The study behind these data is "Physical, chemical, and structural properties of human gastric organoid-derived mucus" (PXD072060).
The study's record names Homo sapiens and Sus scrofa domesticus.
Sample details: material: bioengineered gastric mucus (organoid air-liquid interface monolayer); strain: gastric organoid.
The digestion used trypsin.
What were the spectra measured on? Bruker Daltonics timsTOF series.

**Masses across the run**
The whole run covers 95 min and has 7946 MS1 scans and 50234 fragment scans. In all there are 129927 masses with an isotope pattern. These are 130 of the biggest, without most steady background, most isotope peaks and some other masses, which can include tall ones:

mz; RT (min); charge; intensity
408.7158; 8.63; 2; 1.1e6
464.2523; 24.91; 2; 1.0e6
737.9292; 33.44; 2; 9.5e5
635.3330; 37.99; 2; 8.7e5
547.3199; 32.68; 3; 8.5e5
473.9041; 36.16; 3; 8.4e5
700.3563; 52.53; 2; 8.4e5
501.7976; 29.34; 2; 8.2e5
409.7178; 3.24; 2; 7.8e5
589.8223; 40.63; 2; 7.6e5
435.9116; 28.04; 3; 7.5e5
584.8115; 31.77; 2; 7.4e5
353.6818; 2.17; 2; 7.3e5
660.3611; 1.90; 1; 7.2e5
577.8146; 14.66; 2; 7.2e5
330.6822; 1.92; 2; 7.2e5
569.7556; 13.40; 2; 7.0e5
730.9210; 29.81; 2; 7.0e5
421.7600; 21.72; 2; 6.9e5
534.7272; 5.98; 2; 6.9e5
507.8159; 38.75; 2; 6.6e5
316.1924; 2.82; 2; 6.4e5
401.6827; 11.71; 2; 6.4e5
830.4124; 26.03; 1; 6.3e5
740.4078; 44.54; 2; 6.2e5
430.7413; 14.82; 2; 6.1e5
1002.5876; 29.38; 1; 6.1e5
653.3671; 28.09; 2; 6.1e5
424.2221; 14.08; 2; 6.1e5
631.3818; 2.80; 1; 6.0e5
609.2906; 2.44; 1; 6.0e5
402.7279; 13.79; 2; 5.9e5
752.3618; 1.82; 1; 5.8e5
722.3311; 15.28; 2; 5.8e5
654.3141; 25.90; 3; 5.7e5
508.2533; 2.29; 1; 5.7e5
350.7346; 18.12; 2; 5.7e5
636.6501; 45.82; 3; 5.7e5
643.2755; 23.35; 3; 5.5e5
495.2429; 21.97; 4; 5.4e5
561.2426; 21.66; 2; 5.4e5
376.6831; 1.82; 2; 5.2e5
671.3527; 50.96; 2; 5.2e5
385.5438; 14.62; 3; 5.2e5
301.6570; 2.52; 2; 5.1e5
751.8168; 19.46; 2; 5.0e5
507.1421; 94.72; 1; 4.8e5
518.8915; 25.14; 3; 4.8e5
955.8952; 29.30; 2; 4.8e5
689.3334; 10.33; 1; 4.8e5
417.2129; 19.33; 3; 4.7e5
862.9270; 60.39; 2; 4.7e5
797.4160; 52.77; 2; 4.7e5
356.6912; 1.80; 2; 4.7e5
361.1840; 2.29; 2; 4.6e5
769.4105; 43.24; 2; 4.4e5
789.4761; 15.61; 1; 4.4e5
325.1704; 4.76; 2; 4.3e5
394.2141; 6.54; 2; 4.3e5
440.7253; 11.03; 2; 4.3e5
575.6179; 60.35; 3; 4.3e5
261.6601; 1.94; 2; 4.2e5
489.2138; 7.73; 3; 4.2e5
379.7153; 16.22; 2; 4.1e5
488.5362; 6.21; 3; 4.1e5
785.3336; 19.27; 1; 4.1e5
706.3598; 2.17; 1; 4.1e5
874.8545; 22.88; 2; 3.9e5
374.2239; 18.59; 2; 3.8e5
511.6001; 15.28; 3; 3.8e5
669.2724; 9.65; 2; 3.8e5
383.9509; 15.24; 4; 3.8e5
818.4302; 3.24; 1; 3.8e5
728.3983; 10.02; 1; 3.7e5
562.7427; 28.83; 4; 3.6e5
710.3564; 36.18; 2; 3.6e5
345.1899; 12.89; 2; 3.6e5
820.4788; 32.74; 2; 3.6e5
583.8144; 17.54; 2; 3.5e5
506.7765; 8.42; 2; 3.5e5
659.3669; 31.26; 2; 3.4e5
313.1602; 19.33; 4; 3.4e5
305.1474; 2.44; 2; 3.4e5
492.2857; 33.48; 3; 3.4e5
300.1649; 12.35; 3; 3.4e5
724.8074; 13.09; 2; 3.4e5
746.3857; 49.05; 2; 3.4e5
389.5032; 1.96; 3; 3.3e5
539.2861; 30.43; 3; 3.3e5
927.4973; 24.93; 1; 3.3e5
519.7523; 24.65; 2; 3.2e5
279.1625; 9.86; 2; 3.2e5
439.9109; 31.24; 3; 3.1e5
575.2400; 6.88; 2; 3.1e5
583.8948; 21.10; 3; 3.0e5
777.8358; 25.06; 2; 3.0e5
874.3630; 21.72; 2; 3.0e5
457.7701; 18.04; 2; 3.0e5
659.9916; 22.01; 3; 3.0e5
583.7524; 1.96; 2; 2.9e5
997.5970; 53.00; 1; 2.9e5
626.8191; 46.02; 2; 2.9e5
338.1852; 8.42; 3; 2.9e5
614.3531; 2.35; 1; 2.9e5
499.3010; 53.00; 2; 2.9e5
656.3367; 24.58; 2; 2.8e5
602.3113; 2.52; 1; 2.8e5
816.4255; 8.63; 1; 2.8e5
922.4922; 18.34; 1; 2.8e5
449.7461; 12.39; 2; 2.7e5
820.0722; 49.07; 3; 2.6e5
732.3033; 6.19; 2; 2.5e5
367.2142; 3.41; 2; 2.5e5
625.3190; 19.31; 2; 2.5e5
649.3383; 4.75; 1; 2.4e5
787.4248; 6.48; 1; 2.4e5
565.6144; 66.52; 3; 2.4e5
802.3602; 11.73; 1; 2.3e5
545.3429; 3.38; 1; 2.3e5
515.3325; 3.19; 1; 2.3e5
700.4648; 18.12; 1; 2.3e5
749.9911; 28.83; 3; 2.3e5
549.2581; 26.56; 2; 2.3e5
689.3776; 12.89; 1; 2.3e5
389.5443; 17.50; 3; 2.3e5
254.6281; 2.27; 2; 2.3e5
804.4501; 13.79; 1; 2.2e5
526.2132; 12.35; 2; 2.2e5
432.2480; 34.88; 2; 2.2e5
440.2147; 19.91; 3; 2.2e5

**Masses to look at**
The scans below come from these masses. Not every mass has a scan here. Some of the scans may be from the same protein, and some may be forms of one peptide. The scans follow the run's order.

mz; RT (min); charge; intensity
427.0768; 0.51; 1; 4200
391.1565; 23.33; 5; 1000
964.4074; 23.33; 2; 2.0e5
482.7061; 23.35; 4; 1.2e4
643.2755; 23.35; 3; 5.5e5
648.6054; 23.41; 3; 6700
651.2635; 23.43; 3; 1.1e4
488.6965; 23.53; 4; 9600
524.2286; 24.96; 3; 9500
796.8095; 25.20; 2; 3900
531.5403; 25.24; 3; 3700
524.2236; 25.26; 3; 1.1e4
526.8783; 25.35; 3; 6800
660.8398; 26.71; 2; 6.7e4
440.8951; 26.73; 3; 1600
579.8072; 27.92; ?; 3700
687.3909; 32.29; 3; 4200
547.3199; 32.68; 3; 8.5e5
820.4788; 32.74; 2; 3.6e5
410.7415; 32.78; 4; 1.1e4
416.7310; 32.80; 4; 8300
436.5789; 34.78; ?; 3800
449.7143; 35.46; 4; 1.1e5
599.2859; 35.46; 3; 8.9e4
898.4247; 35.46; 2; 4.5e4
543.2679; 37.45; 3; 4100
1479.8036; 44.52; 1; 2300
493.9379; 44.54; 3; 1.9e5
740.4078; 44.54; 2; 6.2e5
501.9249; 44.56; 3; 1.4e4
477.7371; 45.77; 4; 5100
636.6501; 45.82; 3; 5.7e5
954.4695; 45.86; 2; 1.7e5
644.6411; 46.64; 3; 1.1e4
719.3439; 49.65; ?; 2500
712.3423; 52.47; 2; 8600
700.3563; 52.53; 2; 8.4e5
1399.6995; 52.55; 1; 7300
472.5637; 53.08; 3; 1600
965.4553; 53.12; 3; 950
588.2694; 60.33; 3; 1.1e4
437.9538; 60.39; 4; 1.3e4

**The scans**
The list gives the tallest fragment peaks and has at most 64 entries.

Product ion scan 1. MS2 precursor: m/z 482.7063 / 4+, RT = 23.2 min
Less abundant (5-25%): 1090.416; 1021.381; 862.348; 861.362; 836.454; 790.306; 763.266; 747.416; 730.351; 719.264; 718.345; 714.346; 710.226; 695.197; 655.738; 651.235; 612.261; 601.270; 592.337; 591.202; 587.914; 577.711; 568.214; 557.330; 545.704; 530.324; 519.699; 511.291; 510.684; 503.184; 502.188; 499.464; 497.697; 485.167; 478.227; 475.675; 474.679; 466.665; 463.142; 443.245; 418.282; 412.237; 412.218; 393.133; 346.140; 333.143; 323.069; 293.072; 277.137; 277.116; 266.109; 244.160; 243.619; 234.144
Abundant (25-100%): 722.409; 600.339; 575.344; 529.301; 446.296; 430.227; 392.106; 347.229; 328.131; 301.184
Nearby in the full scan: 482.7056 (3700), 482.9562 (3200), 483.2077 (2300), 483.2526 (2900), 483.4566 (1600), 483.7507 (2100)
What it could be:
1) C[Carbamidomethyl]C[Carbamidomethyl]AADDKEAC[Carbamidomethyl]FAVEGPK - high
Protein: Albumin (ALB, P02769, Bos taurus), a common contaminant
Marked peaks:
  293.072 a(2)
  301.184 y(3)
  392.106 b(3)
  412.218 y(4)-H2O
  430.227 y(4)
  463.142 b(4)
  466.665 b(8)-H2O^2
  475.675 b(8)^2
  502.188 b(9)-H2O^2
  511.291 y(5)-H2O
  529.301 y(5)
  591.202 b(10)^2
  600.339 y(6)
  655.738 b(11)-H2O^2
  747.416 y(7)
  1021.381 b(9)

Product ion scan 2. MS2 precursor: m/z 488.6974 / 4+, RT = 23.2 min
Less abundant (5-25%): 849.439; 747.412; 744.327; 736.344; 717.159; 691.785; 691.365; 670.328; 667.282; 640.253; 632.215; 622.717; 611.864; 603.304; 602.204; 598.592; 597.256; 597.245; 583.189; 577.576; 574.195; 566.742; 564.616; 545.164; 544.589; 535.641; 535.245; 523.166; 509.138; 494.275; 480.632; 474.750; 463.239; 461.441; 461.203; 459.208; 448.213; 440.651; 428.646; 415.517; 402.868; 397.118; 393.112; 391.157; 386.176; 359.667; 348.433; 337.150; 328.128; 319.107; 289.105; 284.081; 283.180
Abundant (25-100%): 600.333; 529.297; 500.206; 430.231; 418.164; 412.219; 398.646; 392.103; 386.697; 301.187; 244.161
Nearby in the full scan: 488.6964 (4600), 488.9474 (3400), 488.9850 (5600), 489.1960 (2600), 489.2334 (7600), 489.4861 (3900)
Relative to scan 1, the neutral mass is about 23.96 Da heavier. The peaks in common include that scan's b(3), y(3), y(4), y(5), y(6) and y(7).
What it could be:
1) C[Carbamidomethyl]C[Carbamidomethyl]AADDKEAC[Carbamidomethyl]FAVEGPK plus an aluminium ion in place of three protons (+23.958 Da), site not determined - fairly high
Protein: Albumin (ALB, P02769, Bos taurus), a common contaminant
Marked peaks:
  301.187 y(3)
  392.103 b(3)
  412.219 y(4)-H2O
  430.231 y(4)
  523.166 b(9)^2
  529.297 y(5)
  600.333 y(6)
  717.159 b(6)
  747.412 y(7)

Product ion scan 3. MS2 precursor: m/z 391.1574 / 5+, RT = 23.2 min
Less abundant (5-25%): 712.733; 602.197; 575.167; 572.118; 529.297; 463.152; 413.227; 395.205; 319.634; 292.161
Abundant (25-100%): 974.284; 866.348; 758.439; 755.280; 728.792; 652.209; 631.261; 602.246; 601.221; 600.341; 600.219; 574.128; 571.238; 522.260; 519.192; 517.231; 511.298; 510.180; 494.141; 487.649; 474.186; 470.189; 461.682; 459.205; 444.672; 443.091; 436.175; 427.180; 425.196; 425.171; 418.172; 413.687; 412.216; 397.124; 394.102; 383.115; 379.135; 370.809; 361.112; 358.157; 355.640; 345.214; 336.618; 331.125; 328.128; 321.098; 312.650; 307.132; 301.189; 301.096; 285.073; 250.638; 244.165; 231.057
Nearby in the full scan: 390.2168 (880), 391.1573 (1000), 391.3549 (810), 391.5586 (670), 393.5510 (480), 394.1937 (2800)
What it could be:
1) C[Carbamidomethyl]C[Carbamidomethyl]AADDKEAC[Carbamidomethyl]FAVEGPK, carrying an aluminium ion in place of three protons (+23.958 Da) at an undetermined site - low
Protein: Albumin (ALB, P02769, Bos taurus), a common contaminant, if the peptide is right
Marked peaks:
  244.165 y(2)
  292.161 y(6)-NH3^2
  301.189 y(3)
  412.216 y(4)-H2O
  463.152 b(4)
  487.649 b(8)^2
  529.297 y(5)
  600.341 y(6)
  974.284 b(8)

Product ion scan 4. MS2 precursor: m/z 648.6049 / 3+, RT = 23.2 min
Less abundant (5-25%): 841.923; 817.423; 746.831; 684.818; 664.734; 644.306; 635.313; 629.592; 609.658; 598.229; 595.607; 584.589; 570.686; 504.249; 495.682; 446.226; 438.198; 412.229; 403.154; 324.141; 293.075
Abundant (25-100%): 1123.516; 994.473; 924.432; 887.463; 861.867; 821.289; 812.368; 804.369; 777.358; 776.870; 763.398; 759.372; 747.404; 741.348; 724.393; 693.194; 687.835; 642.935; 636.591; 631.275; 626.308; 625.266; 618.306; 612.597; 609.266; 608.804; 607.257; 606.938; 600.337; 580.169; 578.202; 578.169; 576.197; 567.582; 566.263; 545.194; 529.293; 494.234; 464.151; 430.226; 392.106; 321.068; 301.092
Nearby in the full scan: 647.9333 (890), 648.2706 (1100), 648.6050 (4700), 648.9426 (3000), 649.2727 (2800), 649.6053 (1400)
What it could be: none found

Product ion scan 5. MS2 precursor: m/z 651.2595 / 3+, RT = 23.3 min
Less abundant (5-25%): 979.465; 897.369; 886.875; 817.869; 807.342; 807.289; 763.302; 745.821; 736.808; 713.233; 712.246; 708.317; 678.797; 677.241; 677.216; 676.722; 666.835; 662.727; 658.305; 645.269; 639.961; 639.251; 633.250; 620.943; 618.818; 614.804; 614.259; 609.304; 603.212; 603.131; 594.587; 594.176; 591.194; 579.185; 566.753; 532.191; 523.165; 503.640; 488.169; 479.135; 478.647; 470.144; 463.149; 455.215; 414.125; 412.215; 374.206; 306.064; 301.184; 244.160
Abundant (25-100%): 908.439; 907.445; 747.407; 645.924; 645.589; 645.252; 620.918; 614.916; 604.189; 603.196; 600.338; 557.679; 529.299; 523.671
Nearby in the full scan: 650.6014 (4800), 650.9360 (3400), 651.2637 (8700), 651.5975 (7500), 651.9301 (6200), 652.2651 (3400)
What it could be:
1) C[Carbamidomethyl]C[Carbamidomethyl]AADDKEAC[Carbamidomethyl]FAVEGPK with an aluminium ion in place of three protons (+23.958 Da) (unlocalised) - low
Protein: Albumin (ALB, P02769, Bos taurus), a common contaminant, if the peptide is right
Marked peaks:
  301.184 y(3)
  374.206 y(7)^2
  412.215 y(4)-H2O
  414.125 b(7)-H2O^2
  463.149 b(4)
  478.647 b(8)-H2O^2
  479.135 b(8)-NH3^2
  523.165 b(9)^2
  523.671 b(9)^2 M+1
  529.299 y(5)
  594.176 b(10)-H2O^2
  600.338 y(6)
  609.304 y(11)-H2O^2
  645.252 prec-H2O^3
  645.589 prec-NH3^3
  645.924 prec-NH3^3 M+1
  676.722 b(11)^2
  678.797 y(12)-H2O^2
  712.246 b(12)^2
  736.808 y(13)-NH3^2
  747.407 y(7)
  807.342 y(15)-H2O^2
  907.445 y(8)

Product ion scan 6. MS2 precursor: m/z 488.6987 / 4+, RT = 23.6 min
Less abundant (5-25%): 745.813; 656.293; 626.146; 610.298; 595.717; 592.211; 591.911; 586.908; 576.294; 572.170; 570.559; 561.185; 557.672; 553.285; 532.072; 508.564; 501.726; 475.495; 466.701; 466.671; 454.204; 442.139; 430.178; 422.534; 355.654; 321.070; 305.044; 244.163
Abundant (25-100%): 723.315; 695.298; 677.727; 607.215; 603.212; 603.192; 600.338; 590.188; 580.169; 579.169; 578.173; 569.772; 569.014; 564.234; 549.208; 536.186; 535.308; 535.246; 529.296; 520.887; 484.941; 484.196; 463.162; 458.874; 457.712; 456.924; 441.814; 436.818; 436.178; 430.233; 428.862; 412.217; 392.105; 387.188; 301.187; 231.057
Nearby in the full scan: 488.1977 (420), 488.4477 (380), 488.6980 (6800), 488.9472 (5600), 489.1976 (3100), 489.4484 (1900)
What it could be: no peptide assigned

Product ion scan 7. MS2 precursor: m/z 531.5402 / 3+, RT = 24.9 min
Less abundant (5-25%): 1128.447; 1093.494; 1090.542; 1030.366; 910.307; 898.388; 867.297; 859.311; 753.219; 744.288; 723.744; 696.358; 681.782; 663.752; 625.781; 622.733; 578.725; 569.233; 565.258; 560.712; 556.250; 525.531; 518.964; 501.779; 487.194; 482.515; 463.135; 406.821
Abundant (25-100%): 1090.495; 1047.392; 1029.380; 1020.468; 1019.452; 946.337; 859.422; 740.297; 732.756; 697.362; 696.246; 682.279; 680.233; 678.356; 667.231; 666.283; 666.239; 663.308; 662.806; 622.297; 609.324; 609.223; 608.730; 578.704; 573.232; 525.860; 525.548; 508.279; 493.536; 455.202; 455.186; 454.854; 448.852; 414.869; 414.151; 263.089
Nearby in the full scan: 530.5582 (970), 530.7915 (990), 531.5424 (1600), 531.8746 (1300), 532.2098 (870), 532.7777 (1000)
What it could be:
1) DDPHAC[Carbamidomethyl]YSTVFDK with a calcium ion in place of two protons (+37.947 Da) (unlocalised) - fairly high
Protein: Albumin (ALB, P02769, Bos taurus), a common contaminant
Marked peaks:
  508.279 y(4)
  525.531 prec-H2O^3
  525.860 prec-NH3^3
  609.324 y(5)
  662.806 y(11)^2
  663.308 y(11)^2 M+1
  666.239 b(11)^2
  696.358 y(6)
  859.422 y(7)
  1019.452 y(8)
  1090.495 y(9)

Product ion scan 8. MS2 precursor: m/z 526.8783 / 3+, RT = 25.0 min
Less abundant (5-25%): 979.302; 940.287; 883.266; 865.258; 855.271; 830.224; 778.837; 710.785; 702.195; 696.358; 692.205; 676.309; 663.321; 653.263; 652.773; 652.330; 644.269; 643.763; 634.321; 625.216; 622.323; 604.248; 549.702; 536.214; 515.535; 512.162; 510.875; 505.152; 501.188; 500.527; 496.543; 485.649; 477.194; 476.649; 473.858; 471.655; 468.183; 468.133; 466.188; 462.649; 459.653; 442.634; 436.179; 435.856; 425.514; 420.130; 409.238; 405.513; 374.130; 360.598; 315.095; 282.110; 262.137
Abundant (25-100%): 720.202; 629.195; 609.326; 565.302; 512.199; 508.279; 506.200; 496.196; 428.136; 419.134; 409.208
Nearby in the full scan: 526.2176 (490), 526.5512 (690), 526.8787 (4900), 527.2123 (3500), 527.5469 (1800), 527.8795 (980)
Against scan 7, the neutral mass is about 13.99 Da lighter. Recurring here: that scan's y(4), y(5) and y(6).
What it could be:
1) DDPHAC[Carbamidomethyl]YSTVFDK with an aluminium ion in place of three protons (+23.958 Da); the site is not settled - fairly high
Protein: Albumin (ALB, P02769, Bos taurus), a common contaminant
Marked peaks:
  262.137 y(2)
  360.598 b(6)^2
  409.208 y(3)
  466.188 PHAC[Carbamidomethyl] internal
  476.649 b(8)-H2O^2
  485.649 b(8)^2
  508.279 y(4)
  609.326 y(5)
  692.205 a(6)
  696.358 y(6)
  702.195 b(6)-H2O
  720.202 b(6)
  855.271 a(7)
  865.258 b(7)-H2O
  883.266 b(7)

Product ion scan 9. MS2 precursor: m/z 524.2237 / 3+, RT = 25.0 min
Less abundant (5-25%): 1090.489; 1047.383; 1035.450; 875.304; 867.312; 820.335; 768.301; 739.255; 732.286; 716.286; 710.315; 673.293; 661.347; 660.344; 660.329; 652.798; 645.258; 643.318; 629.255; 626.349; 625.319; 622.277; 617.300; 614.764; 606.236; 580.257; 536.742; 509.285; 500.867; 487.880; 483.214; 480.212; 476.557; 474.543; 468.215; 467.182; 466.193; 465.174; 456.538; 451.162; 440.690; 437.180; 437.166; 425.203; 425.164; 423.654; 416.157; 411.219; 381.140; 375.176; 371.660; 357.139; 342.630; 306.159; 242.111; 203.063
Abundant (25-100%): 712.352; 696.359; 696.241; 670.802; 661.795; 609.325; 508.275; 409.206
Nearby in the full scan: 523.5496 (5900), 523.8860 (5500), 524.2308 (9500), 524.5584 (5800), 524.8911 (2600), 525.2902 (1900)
What it could be: not identified

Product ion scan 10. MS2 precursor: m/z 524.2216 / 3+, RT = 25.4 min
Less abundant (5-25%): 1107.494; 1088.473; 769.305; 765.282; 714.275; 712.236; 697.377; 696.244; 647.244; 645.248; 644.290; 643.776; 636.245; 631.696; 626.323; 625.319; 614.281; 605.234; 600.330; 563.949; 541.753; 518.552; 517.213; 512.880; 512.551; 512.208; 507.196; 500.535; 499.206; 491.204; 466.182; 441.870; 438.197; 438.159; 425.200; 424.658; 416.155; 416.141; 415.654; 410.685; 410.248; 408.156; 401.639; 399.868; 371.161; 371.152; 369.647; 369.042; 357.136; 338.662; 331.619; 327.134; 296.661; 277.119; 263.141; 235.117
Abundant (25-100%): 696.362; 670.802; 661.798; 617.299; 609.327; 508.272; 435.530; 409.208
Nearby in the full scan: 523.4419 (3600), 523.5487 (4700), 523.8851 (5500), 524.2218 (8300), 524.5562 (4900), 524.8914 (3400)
Against scan 8, the neutral mass is about 7.97 Da lighter. Shared peaks include scan 8's y(3), y(4), y(5) and y(6). Shifted by that mass: that scan's b(6) to 712.236.
What it could be:
1) DDP[Oxidation]HAC[Carbamidomethyl]YSTVFDK - low
2) DDPH[Oxidation]AC[Carbamidomethyl]YSTVFDK - very low
Protein: Albumin (ALB, P02769, Bos taurus), a common contaminant, if the peptide is right
Marked peaks, taking the likeliest candidate:
  409.208 y(3)
  438.159 b(7)^2
  508.272 y(4)
  518.552 prec-NH3^3
  609.327 y(5)
  614.281 y(10)^2
  645.248 P[Oxidation]HAC[Carbamidomethyl]Y internal
  661.798 y(11)-H2O^2
  670.802 y(11)^2
  696.362 y(6)
  712.236 b(6)

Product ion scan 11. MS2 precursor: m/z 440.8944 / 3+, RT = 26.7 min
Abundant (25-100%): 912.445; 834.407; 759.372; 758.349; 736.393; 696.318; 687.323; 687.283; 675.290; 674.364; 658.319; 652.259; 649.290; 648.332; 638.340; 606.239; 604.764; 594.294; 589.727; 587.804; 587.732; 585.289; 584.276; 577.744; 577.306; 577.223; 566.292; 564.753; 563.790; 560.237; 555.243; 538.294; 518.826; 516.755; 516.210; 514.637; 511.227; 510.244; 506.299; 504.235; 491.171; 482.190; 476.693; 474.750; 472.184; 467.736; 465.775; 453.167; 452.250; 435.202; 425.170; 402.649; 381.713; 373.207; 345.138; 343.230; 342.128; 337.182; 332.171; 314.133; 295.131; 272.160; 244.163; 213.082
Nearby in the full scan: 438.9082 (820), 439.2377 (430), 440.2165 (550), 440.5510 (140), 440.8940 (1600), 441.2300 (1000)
What it could be:
1) SALTPDETYVPK - high
Protein: Albumin (ALB, P02769, Bos taurus), a common contaminant
Marked peaks:
  244.163 y(2)
  272.160 b(3)
  314.133 TPD internal
  342.128 PDE internal
  343.230 y(3)
  373.207 b(4)
  452.250 b(5)-H2O
  506.299 y(4)
  516.755 y(9)-NH3^2
  585.289 b(6)
  606.239 PDETY internal
  696.318 b(7)-H2O
  736.393 y(6)

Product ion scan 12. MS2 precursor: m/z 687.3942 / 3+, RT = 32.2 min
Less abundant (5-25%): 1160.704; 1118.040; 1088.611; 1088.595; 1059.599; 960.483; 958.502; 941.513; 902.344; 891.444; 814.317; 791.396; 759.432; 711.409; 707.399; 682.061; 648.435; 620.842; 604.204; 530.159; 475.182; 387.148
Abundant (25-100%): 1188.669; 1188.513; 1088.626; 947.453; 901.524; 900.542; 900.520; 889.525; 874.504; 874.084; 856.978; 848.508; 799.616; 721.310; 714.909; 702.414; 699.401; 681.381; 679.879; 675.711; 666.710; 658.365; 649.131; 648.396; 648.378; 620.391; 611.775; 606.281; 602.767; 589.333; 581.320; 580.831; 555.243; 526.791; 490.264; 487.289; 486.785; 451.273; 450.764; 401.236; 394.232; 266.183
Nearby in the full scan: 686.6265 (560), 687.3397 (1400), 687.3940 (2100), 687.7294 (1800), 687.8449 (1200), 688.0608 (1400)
What it could be:
1) YTRKVPQVSTPTLVEVSR - fairly high
Protein: Albumin (ALB, P02769, Bos taurus), a common contaminant
Marked peaks:
  450.764 y(8)^2
  486.785 b(8)^2
  490.264 y(4)
  580.831 b(10)^2
  589.333 y(5)
  620.391 a(5)
  620.842 b(11)-NH3^2
  648.378 b(5)
  658.365 y(12)^2
  679.879 b(12)^2
  681.381 prec-H2O^3
  702.414 y(6)
  889.525 y(16)-H2O^2
  900.520 y(8)
  1059.599 b(9)
  1088.595 y(10)

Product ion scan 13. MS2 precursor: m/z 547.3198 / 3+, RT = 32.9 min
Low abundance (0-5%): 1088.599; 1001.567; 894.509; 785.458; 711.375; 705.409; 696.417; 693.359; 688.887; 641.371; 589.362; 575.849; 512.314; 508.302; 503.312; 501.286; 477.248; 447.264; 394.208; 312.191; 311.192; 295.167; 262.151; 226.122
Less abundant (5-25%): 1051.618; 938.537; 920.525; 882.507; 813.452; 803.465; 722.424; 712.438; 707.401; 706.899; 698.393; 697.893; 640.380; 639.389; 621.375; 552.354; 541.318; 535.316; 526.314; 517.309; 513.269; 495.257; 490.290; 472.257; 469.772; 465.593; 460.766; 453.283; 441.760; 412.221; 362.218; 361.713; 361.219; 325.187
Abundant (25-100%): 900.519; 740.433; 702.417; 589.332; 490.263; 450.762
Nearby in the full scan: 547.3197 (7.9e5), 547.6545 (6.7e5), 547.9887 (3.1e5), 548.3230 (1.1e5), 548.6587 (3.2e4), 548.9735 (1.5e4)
Relative to scan 12, this peptide measures about 420.22 Da lighter. Shared peaks include scan 12's y(4), y(5), y(6), y(8), y(8)^2 and y(10). Moved by the same mass, divided by the ion's charge: scan 12's b(9) to 639.389 (b(6) here), b(12)^2 to 469.772 (b(9)^2 here).
What it could be:
1) KVPQVSTPTLVEVSR - high
Protein: Albumin (ALB, P02769, Bos taurus), a common contaminant
Marked peaks:
  226.122 PQ internal
  262.151 y(2)
  295.167 y(5)^2
  311.192 b(6)-H2O^2
  312.191 PTL internal
  325.187 VPQ internal
  361.219 y(3)
  361.713 b(7)-H2O^2
  412.221 PQVS internal
  441.760 y(8)-H2O^2
  450.762 y(8)^2
  453.283 b(4)
  460.766 b(9)-H2O^2
  469.772 b(9)^2
  472.257 y(4)-H2O
  490.263 y(4)
  501.286 y(9)^2
  513.269 PQVST internal
  517.309 b(10)-H2O^2
  526.314 b(10)^2
  541.318 prec-H2O^3
  552.354 b(5)
  575.849 b(11)^2
  589.332 y(5)
  621.375 b(6)-H2O
  639.389 b(6)
  697.893 y(13)-H2O^2
  698.393 y(13)-H2O^2 M+1
  702.417 y(6)
  706.899 y(13)^2
  707.401 y(13)^2 M+1
  712.438 a(7)
  722.424 b(7)-H2O
  740.433 b(7)
  785.458 y(7)-H2O
  803.465 y(7)
  882.507 y(8)-H2O
  900.519 y(8)
  920.525 b(9)-H2O
  938.537 b(9)
  1001.567 y(9)
  1051.618 b(10)
  1088.599 y(10)

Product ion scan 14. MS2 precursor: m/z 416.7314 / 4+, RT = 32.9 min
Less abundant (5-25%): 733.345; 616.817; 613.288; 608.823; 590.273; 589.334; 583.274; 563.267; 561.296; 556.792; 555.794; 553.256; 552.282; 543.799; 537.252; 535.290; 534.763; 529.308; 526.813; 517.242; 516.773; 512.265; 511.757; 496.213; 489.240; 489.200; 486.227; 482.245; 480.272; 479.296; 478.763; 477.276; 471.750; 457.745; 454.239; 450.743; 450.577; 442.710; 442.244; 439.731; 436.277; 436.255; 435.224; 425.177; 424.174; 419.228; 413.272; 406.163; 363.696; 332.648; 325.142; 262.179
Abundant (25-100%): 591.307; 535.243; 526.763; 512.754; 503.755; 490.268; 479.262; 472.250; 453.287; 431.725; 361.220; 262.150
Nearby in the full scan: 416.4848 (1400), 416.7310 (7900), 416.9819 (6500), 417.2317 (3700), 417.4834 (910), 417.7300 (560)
What it could be:
1) KVPQVSTPTLVEVSR with an aluminium ion in place of three protons (+23.958 Da) (unlocalised) - very low
Protein: Albumin (ALB, P02769, Bos taurus), a common contaminant, if the peptide is right
Marked peaks:
  262.150 y(2)
  361.220 y(3)
  363.696 y(6)^2
  436.255 b(4)-NH3
  453.287 b(4)
  496.213 y(4)-H2O
  613.288 y(5)

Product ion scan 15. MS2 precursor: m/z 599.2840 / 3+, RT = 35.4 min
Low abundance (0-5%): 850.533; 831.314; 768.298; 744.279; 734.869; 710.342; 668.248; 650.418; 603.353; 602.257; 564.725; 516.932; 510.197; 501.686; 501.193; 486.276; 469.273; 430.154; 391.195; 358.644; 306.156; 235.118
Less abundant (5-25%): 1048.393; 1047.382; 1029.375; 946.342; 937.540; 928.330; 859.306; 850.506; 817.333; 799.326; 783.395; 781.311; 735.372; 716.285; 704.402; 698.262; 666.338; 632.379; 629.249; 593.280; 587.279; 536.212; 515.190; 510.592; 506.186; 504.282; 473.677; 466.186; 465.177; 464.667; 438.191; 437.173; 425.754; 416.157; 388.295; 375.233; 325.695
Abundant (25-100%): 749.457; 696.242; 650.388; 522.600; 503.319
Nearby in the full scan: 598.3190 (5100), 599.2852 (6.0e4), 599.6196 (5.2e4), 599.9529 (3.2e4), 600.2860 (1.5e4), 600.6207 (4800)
What it could be:
1) DDPHAC[Carbamidomethyl]YSTVFDKLK - high
Protein: Albumin (ALB, P02769, Bos taurus), a common contaminant
Marked peaks:
  235.118 PH internal
  306.156 PHA internal
  325.695 y(5)^2
  375.233 y(6)^2
  388.295 y(3)
  391.195 FDK internal
  425.754 y(7)^2
  430.154 b(7)^2
  464.667 b(8)-H2O^2
  465.177 b(4)
  466.186 PHAC[Carbamidomethyl] internal
  469.273 y(8)^2
  473.677 b(8)^2
  503.319 y(4)
  504.282 FDKL internal
  515.190 b(9)-H2O^2
  522.600 y(13)^3
  536.212 b(5)
  564.725 b(10)-H2O^2
  593.280 prec-H2O^3
  629.249 PHAC[Carbamidomethyl]Y internal
  632.379 y(5)-H2O
  650.388 y(5)
  666.338 y(11)^2
  668.248 a(6)
  696.242 b(6)
  716.285 PHAC[Carbamidomethyl]YS internal
  734.869 y(12)^2
  735.372 y(12)^2 M+1
  749.457 y(6)
  783.395 y(13)^2
  831.314 a(7)
  850.506 y(7)
  859.306 b(7)
  928.330 b(8)-H2O
  937.540 y(8)
  946.342 b(8)
  1029.375 b(9)-H2O
  1047.382 b(9)
  1048.393 b(9) M+1

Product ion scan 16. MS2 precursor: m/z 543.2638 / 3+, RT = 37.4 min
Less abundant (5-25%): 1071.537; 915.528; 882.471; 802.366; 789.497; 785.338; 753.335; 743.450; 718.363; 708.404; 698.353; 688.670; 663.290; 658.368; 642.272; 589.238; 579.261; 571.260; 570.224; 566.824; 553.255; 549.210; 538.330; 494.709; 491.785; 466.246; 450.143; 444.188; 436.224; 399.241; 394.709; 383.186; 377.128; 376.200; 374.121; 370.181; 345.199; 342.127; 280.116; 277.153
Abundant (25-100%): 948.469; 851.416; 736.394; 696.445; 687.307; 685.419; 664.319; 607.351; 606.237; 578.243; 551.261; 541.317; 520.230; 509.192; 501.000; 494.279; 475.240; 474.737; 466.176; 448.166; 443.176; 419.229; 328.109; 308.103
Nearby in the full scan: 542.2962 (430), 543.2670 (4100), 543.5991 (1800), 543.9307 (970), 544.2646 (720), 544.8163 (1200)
What it could be:
1) C[Carbamidomethyl]FSALTPDETYVPK - high
Protein: Albumin (ALB, P02769, Bos taurus), a common contaminant
Marked peaks:
  308.103 b(2)
  342.127 PDE internal
  377.128 b(3)-H2O
  419.229 FSAL internal
  443.176 TPDE internal
  448.166 b(4)-H2O
  466.176 b(4)
  474.737 y(8)^2
  509.192 DETY internal
  579.261 b(5)
  607.351 y(5)
  736.394 y(6)
  851.416 y(7)
  948.469 y(8)

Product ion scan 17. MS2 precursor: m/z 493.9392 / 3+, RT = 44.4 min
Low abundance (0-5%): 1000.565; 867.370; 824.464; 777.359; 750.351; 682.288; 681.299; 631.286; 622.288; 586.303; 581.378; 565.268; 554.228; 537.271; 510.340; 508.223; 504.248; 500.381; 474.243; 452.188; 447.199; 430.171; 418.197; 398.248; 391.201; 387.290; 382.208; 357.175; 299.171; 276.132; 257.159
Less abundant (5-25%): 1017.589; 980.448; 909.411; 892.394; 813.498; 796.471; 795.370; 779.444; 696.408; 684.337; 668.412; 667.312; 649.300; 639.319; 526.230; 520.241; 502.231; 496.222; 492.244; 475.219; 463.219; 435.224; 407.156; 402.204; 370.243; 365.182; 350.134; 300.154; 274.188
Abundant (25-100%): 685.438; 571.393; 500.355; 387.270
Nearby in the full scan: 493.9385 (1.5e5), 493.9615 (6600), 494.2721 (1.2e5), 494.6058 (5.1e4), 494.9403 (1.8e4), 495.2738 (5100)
What it could be:
1) LGEYGFQNALIVR - high
Protein: Albumin (ALB, P02769, Bos taurus), a common contaminant
Marked peaks:
  257.159 y(2)-NH3
  274.188 y(2)
  299.171 NAL internal
  300.154 b(3)
  350.134 GEY internal
  370.243 y(3)-NH3
  387.270 y(3)
  407.156 GEYG internal
  435.224 a(4)
  447.199 GFQN internal
  463.219 b(4)
  492.244 a(5)
  496.222 YGFQ internal
  500.355 y(4)
  502.231 b(5)-H2O
  520.241 b(5)
  571.393 y(5)
  639.319 a(6)
  649.300 b(6)-H2O
  667.312 b(6)
  668.412 y(6)-NH3
  685.438 y(6)
  777.359 b(7)-H2O
  795.370 b(7)
  796.471 y(7)-NH3
  813.498 y(7)
  892.394 b(8)-NH3
  909.411 b(8)
  980.448 b(9)
  1000.565 y(9)-NH3
  1017.589 y(9)

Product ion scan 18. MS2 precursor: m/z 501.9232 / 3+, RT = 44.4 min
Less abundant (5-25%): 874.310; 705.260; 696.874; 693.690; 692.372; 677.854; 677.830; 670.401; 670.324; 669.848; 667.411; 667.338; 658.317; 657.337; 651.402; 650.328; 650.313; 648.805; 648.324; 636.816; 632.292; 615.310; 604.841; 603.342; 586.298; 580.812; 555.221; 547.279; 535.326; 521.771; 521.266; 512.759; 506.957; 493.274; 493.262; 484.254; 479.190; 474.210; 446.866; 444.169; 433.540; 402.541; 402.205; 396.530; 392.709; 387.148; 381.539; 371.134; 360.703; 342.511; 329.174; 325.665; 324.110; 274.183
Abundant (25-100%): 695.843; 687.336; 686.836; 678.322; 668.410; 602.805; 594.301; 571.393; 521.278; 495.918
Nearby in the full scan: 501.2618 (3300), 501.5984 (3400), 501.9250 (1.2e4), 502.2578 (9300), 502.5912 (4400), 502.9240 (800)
What it could be: no reliable match

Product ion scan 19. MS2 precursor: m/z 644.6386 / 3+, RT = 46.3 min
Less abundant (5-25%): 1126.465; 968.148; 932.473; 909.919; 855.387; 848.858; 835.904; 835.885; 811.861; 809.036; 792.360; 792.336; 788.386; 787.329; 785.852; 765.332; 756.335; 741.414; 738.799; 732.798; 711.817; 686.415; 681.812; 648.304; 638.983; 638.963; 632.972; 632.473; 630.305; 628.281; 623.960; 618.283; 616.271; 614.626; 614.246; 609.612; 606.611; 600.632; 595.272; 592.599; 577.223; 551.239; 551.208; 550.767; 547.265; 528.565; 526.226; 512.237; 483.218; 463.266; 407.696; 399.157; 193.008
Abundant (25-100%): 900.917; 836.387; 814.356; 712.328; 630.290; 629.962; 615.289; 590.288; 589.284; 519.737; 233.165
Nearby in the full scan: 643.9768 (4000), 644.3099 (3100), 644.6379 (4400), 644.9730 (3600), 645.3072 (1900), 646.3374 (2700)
What it could be: unassigned

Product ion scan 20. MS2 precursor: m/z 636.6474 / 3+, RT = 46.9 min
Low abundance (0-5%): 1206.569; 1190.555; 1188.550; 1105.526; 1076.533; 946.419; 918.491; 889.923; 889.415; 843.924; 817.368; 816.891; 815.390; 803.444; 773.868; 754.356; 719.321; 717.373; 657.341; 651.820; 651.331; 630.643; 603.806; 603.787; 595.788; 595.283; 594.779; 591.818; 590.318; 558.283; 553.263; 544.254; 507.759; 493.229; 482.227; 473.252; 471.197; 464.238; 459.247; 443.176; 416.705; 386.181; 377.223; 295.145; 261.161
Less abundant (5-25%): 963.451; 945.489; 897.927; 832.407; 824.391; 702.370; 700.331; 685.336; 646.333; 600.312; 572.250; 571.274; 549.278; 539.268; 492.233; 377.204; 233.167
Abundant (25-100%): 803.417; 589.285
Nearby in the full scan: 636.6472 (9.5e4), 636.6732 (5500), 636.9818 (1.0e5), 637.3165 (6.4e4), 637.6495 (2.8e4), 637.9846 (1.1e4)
What it could be:
1) LFTFHADIC[Carbamidomethyl]TLPDTEK - high
Protein: Albumin (ALB, P02769, Bos taurus), a common contaminant
Marked peaks:
  233.167 a(2)
  261.161 b(2)
  295.145 y(5)^2
  377.204 y(3)
  386.181 TFH internal
  416.705 b(7)^2
  443.176 PDTE internal
  464.238 b(8)-H2O^2
  473.252 b(8)^2
  482.227 y(8)^2
  492.233 y(4)
  544.254 b(9)-H2O^2
  553.263 b(9)^2
  571.274 y(5)-H2O
  589.285 y(5)
  594.779 b(10)-H2O^2
  595.283 b(10)-H2O^2 M+1
  595.788 b(10)-H2O^2 M+2
  603.787 b(10)^2
  630.643 prec-H2O^3
  646.333 b(5)
  651.331 b(11)-H2O^2
  685.336 y(6)-NH3
  700.331 y(12)^2
  702.370 y(6)
  717.373 b(6)
  773.868 y(13)^2
  803.417 y(7)
  815.390 y(14)-H2O^2
  816.891 b(14)^2
  824.391 y(14)^2
  832.407 b(7)
  889.415 y(15)-NH3^2
  889.923 y(15)-NH3^2 M+1
  897.927 y(15)^2
  945.489 b(8)
  946.419 y(8)-NH3
  963.451 y(8)
  1076.533 y(9)
  1105.526 b(9)
  1188.550 b(10)-H2O
  1206.569 b(10)

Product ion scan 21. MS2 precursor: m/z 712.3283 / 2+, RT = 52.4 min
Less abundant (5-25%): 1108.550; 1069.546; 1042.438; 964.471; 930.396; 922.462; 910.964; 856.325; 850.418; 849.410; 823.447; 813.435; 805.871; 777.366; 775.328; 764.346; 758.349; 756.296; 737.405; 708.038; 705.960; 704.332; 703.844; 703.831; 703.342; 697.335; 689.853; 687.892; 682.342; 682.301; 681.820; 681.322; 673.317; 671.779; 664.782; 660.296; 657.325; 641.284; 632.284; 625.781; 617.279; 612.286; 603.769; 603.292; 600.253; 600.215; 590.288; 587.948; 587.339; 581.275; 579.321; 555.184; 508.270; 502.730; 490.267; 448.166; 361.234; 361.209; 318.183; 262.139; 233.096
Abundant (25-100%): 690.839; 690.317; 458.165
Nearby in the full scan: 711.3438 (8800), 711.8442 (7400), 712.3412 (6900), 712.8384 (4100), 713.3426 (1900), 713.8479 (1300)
What it could be:
1) TVMENFVAFVDK and an aluminium ion in place of three protons (+23.958 Da), position not fixed by the fragments - low
Protein: Albumin (ALB, P02769, Bos taurus), a common contaminant, if the peptide is right
Marked peaks:
  262.139 y(2)
  361.209 y(3)
  490.267 y(4)-H2O
  508.270 y(4)
  579.321 y(5)
  603.769 y(10)-NH3^2
  922.462 y(8)-NH3

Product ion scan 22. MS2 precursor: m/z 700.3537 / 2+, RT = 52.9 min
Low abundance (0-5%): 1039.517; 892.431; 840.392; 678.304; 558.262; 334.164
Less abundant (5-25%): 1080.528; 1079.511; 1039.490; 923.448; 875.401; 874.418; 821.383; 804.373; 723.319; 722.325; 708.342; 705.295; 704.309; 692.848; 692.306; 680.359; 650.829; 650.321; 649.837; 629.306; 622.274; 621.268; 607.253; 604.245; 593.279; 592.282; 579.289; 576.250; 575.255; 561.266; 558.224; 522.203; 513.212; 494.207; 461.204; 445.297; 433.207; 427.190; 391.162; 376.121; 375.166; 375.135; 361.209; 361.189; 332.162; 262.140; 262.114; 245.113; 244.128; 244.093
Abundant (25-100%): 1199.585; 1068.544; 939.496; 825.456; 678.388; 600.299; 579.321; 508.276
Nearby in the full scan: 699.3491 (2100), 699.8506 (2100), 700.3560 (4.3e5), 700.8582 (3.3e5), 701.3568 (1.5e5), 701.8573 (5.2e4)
What it could be:
1) TVMENFVAFVDK - high
Protein: Albumin (ALB, P02769, Bos taurus), a common contaminant
Marked peaks:
  244.093 EN internal
  244.128 y(2)-H2O
  245.113 y(2)-NH3
  262.140 y(2)
  332.162 b(3)
  361.189 NFV internal
  361.209 y(3)
  375.135 MEN internal
  391.162 ENF internal
  461.204 b(4)
  508.276 y(4)
  522.203 MENF internal
  558.224 b(5)-NH3
  575.255 b(5)
  579.321 y(5)
  600.299 y(10)^2
  649.837 y(11)^2
  678.388 y(6)
  704.309 b(6)-H2O
  705.295 b(6)-NH3
  722.325 b(6)
  804.373 b(7)-NH3
  821.383 b(7)
  825.456 y(7)
  874.418 b(8)-H2O
  875.401 b(8)-NH3
  892.431 b(8)
  939.496 y(8)
  1039.490 b(9)
  1068.544 y(9)
  1199.585 y(10)

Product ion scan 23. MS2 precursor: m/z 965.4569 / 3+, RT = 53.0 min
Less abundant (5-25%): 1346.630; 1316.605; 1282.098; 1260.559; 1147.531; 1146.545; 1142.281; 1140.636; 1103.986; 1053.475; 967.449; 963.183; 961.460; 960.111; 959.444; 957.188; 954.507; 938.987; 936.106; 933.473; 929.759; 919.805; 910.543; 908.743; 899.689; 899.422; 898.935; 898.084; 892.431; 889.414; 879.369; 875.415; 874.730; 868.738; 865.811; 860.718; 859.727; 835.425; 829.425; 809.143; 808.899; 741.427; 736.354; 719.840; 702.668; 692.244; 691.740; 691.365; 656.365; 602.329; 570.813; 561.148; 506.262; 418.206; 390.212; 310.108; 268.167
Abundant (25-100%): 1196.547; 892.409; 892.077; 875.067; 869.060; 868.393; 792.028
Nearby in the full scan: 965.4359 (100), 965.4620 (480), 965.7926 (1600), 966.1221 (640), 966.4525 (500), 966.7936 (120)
What it could be:
1) C[Pyro-carbamidomethyl]C[Carbamidomethyl]AADDKEAC[Carbamidomethyl]FAVEGPKLVVSTQTALA - very low
Protein: Albumin (ALB, P02769, Bos taurus), a common contaminant, if the peptide is right
Marked peaks:
  561.148 b(5)
  691.365 y(7)
  691.740 b(12)^2
  692.244 b(12)^2 M+1
  959.444 prec-H2O^3
  1196.547 b(22)^2
  1260.559 b(23)^2
  1346.630 b(25)^2

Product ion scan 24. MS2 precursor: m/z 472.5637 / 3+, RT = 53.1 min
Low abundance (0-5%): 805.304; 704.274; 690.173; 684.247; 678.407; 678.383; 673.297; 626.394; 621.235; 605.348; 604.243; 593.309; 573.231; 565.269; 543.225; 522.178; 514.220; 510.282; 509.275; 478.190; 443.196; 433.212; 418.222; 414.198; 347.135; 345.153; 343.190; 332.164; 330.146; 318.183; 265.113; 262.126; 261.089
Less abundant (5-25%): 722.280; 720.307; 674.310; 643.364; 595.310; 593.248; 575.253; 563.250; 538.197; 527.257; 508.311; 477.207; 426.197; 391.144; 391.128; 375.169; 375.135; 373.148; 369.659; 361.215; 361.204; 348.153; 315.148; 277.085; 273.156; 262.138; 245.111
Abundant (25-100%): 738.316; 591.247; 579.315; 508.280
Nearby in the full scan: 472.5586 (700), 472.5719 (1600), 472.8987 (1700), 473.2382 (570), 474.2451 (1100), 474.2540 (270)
Compared with scan 22, this peptide measures about 15.98 Da heavier. Recurring here: that scan's y(2), y(3), y(4), y(5) and y(6). Moved by the same mass: that scan's b(6) to 738.316.
What it could be:
1) TVM[Oxidation]ENFVAFVDK - fairly high
Protein: Albumin (ALB, P02769, Bos taurus), a common contaminant
Marked peaks:
  245.111 y(2)-NH3
  262.138 y(2)
  277.085 M[Oxidation]E internal
  318.183 FVA internal
  330.146 b(3)-H2O
  348.153 b(3)
  361.204 y(3)
  391.128 M[Oxidation]EN internal
  433.212 AFVD internal
  477.207 b(4)
  508.280 y(4)
  538.197 M[Oxidation]ENF internal
  563.250 a(5)
  573.231 b(5)-H2O
  579.315 y(5)
  591.247 b(5)
  678.383 y(6)
  720.307 b(6)-H2O
  738.316 b(6)

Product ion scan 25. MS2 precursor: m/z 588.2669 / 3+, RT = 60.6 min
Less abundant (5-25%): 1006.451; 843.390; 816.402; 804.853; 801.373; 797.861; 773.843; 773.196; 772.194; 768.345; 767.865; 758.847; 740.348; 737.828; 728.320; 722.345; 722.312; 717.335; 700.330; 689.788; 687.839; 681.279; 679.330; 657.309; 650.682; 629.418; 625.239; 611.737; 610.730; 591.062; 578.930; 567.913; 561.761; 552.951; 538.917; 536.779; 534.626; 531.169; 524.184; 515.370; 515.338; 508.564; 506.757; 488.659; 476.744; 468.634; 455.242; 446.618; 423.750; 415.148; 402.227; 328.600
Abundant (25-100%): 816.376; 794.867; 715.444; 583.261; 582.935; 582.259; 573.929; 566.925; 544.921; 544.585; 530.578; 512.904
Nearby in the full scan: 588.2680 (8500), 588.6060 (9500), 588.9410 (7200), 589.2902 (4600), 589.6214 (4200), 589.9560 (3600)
What it could be:
1) MPC[Carbamidomethyl]TEDYLSLILNR with a calcium ion in place of two protons (+37.947 Da) (unlocalised) - very low
Protein: Albumin (ALB, P02769, Bos taurus), a common contaminant, if the peptide is right
Marked peaks:
  515.338 y(4)
  544.585 y(13)^3
  544.921 y(13)^3 M+1
  582.259 prec-H2O^3
  679.330 y(11)-NH3^2
  687.839 y(11)^2
  715.444 y(6)
  758.847 y(12)-H2O^2
  772.194 b(6)
  816.376 y(13)^2

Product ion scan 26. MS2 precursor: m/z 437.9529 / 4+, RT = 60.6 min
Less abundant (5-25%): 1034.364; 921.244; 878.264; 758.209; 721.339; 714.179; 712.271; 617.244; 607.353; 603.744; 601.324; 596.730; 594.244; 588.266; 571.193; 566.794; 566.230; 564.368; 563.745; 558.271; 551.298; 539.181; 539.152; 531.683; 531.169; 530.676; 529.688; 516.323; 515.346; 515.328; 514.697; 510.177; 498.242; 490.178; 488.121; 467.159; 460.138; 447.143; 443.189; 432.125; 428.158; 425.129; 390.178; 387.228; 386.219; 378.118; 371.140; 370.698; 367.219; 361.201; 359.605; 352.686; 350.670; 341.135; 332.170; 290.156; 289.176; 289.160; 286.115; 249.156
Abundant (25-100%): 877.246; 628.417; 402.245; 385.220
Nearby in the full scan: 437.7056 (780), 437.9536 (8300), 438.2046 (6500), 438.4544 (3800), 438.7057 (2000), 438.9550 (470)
What it could be:
1) MPC[Carbamidomethyl]TEDYLSLILNR with an aluminium ion in place of three protons (+23.958 Da) (unlocalised) - fairly high
Protein: Albumin (ALB, P02769, Bos taurus), a common contaminant
Marked peaks:
  289.160 y(2)
  385.220 y(3)-NH3
  402.245 y(3)
  490.178 b(4)
  515.328 y(4)
  628.417 y(5)
  758.209 b(6)
  1034.364 b(8)

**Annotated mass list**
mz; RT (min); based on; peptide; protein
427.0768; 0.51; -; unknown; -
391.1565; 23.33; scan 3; C[Carbamidomethyl]C[Carbamidomethyl]AADDKEAC[Carbamidomethyl]FAVEGPK with an aluminium ion in place of three protons (+23.958 Da); the site is not settled (only a guess); ALB of Bos taurus, a contaminant, if the peptide is right
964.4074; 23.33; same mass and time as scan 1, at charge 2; C[Carbamidomethyl]C[Carbamidomethyl]AADDKEAC[Carbamidomethyl]FAVEGPK; ALB of Bos taurus, a contaminant
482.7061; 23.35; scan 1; C[Carbamidomethyl]C[Carbamidomethyl]AADDKEAC[Carbamidomethyl]FAVEGPK; ALB of Bos taurus, a contaminant
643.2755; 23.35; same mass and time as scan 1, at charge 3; C[Carbamidomethyl]C[Carbamidomethyl]AADDKEAC[Carbamidomethyl]FAVEGPK; ALB of Bos taurus, a contaminant
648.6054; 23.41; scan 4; unknown; -
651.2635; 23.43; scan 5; C[Carbamidomethyl]C[Carbamidomethyl]AADDKEAC[Carbamidomethyl]FAVEGPK with an aluminium ion in place of three protons (+23.958 Da); the site is not settled (only a guess); ALB of Bos taurus, a contaminant, if the peptide is right
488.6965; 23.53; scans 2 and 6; C[Carbamidomethyl]C[Carbamidomethyl]AADDKEAC[Carbamidomethyl]FAVEGPK with an aluminium ion in place of three protons (+23.958 Da); the site is not settled; ALB of Bos taurus, a contaminant
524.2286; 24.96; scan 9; unknown; -
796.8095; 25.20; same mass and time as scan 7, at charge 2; DDPHAC[Carbamidomethyl]YSTVFDK with a calcium ion in place of two protons (+37.947 Da) (unlocalised); ALB of Bos taurus, a contaminant
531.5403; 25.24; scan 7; DDPHAC[Carbamidomethyl]YSTVFDK with a calcium ion in place of two protons (+37.947 Da) (unlocalised); ALB of Bos taurus, a contaminant
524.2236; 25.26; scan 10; DDP[Oxidation]HAC[Carbamidomethyl]YSTVFDK (uncertain); ALB of Bos taurus, a contaminant, if the peptide is right
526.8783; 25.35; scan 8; DDPHAC[Carbamidomethyl]YSTVFDK + an aluminium ion in place of three protons (+23.958 Da) (site open); ALB of Bos taurus, a contaminant
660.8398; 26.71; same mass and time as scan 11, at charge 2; SALTPDETYVPK; ALB of Bos taurus, a contaminant
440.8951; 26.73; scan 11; SALTPDETYVPK; ALB of Bos taurus, a contaminant
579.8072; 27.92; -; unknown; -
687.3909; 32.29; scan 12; YTRKVPQVSTPTLVEVSR; ALB of Bos taurus, a contaminant
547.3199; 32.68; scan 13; KVPQVSTPTLVEVSR; ALB of Bos taurus, a contaminant
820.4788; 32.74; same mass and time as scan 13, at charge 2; KVPQVSTPTLVEVSR; ALB of Bos taurus, a contaminant
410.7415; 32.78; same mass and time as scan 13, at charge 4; KVPQVSTPTLVEVSR; ALB of Bos taurus, a contaminant
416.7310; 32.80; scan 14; KVPQVSTPTLVEVSR plus an aluminium ion in place of three protons (+23.958 Da), site not determined (only a guess); ALB of Bos taurus, a contaminant, if the peptide is right
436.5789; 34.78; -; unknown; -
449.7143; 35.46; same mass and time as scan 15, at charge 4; DDPHAC[Carbamidomethyl]YSTVFDKLK; ALB of Bos taurus, a contaminant
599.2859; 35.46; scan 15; DDPHAC[Carbamidomethyl]YSTVFDKLK; ALB of Bos taurus, a contaminant
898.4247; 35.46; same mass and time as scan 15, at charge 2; DDPHAC[Carbamidomethyl]YSTVFDKLK; ALB of Bos taurus, a contaminant
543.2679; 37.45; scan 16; C[Carbamidomethyl]FSALTPDETYVPK; ALB of Bos taurus, a contaminant
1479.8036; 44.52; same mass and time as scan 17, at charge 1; LGEYGFQNALIVR; ALB of Bos taurus, a contaminant
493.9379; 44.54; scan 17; LGEYGFQNALIVR; ALB of Bos taurus, a contaminant
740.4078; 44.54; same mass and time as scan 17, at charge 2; LGEYGFQNALIVR; ALB of Bos taurus, a contaminant
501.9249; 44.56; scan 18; unknown; -
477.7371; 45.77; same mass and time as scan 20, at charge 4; LFTFHADIC[Carbamidomethyl]TLPDTEK; ALB of Bos taurus, a contaminant
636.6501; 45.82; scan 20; LFTFHADIC[Carbamidomethyl]TLPDTEK; ALB of Bos taurus, a contaminant
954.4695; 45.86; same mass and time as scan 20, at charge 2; LFTFHADIC[Carbamidomethyl]TLPDTEK; ALB of Bos taurus, a contaminant
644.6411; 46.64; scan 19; unknown; -
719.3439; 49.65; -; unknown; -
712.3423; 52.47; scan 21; TVMENFVAFVDK, carrying an aluminium ion in place of three protons (+23.958 Da) at an undetermined site (only a guess); ALB of Bos taurus, a contaminant, if the peptide is right
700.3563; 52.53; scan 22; TVMENFVAFVDK; ALB of Bos taurus, a contaminant
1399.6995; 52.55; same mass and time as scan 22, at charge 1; TVMENFVAFVDK; ALB of Bos taurus, a contaminant
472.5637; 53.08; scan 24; TVM[Oxidation]ENFVAFVDK; ALB of Bos taurus, a contaminant
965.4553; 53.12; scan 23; C[Pyro-carbamidomethyl]C[Carbamidomethyl]AADDKEAC[Carbamidomethyl]FAVEGPKLVVSTQTALA (only a guess); ALB of Bos taurus, a contaminant, if the peptide is right
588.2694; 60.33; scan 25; MPC[Carbamidomethyl]TEDYLSLILNR and a calcium ion in place of two protons (+37.947 Da), position not fixed by the fragments (only a guess); ALB of Bos taurus, a contaminant, if the peptide is right
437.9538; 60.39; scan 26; MPC[Carbamidomethyl]TEDYLSLILNR plus an aluminium ion in place of three protons (+23.958 Da), site not determined; ALB of Bos taurus, a contaminant

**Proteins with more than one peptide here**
- Scans 1, 2, 7, 8, 11, 12, 13, 15, 16, 17, 20, 22, 24 and 26: 11 peptides of Albumin (ALB, P02769, Bos taurus), a common contaminant. These scans cover residues 387-401, 421-451, 469-482, 510-523, 529-544 and 569-597 of its 607 residues. Scans 3, 5, 10, 14, 21, 23 and 25 may belong here too.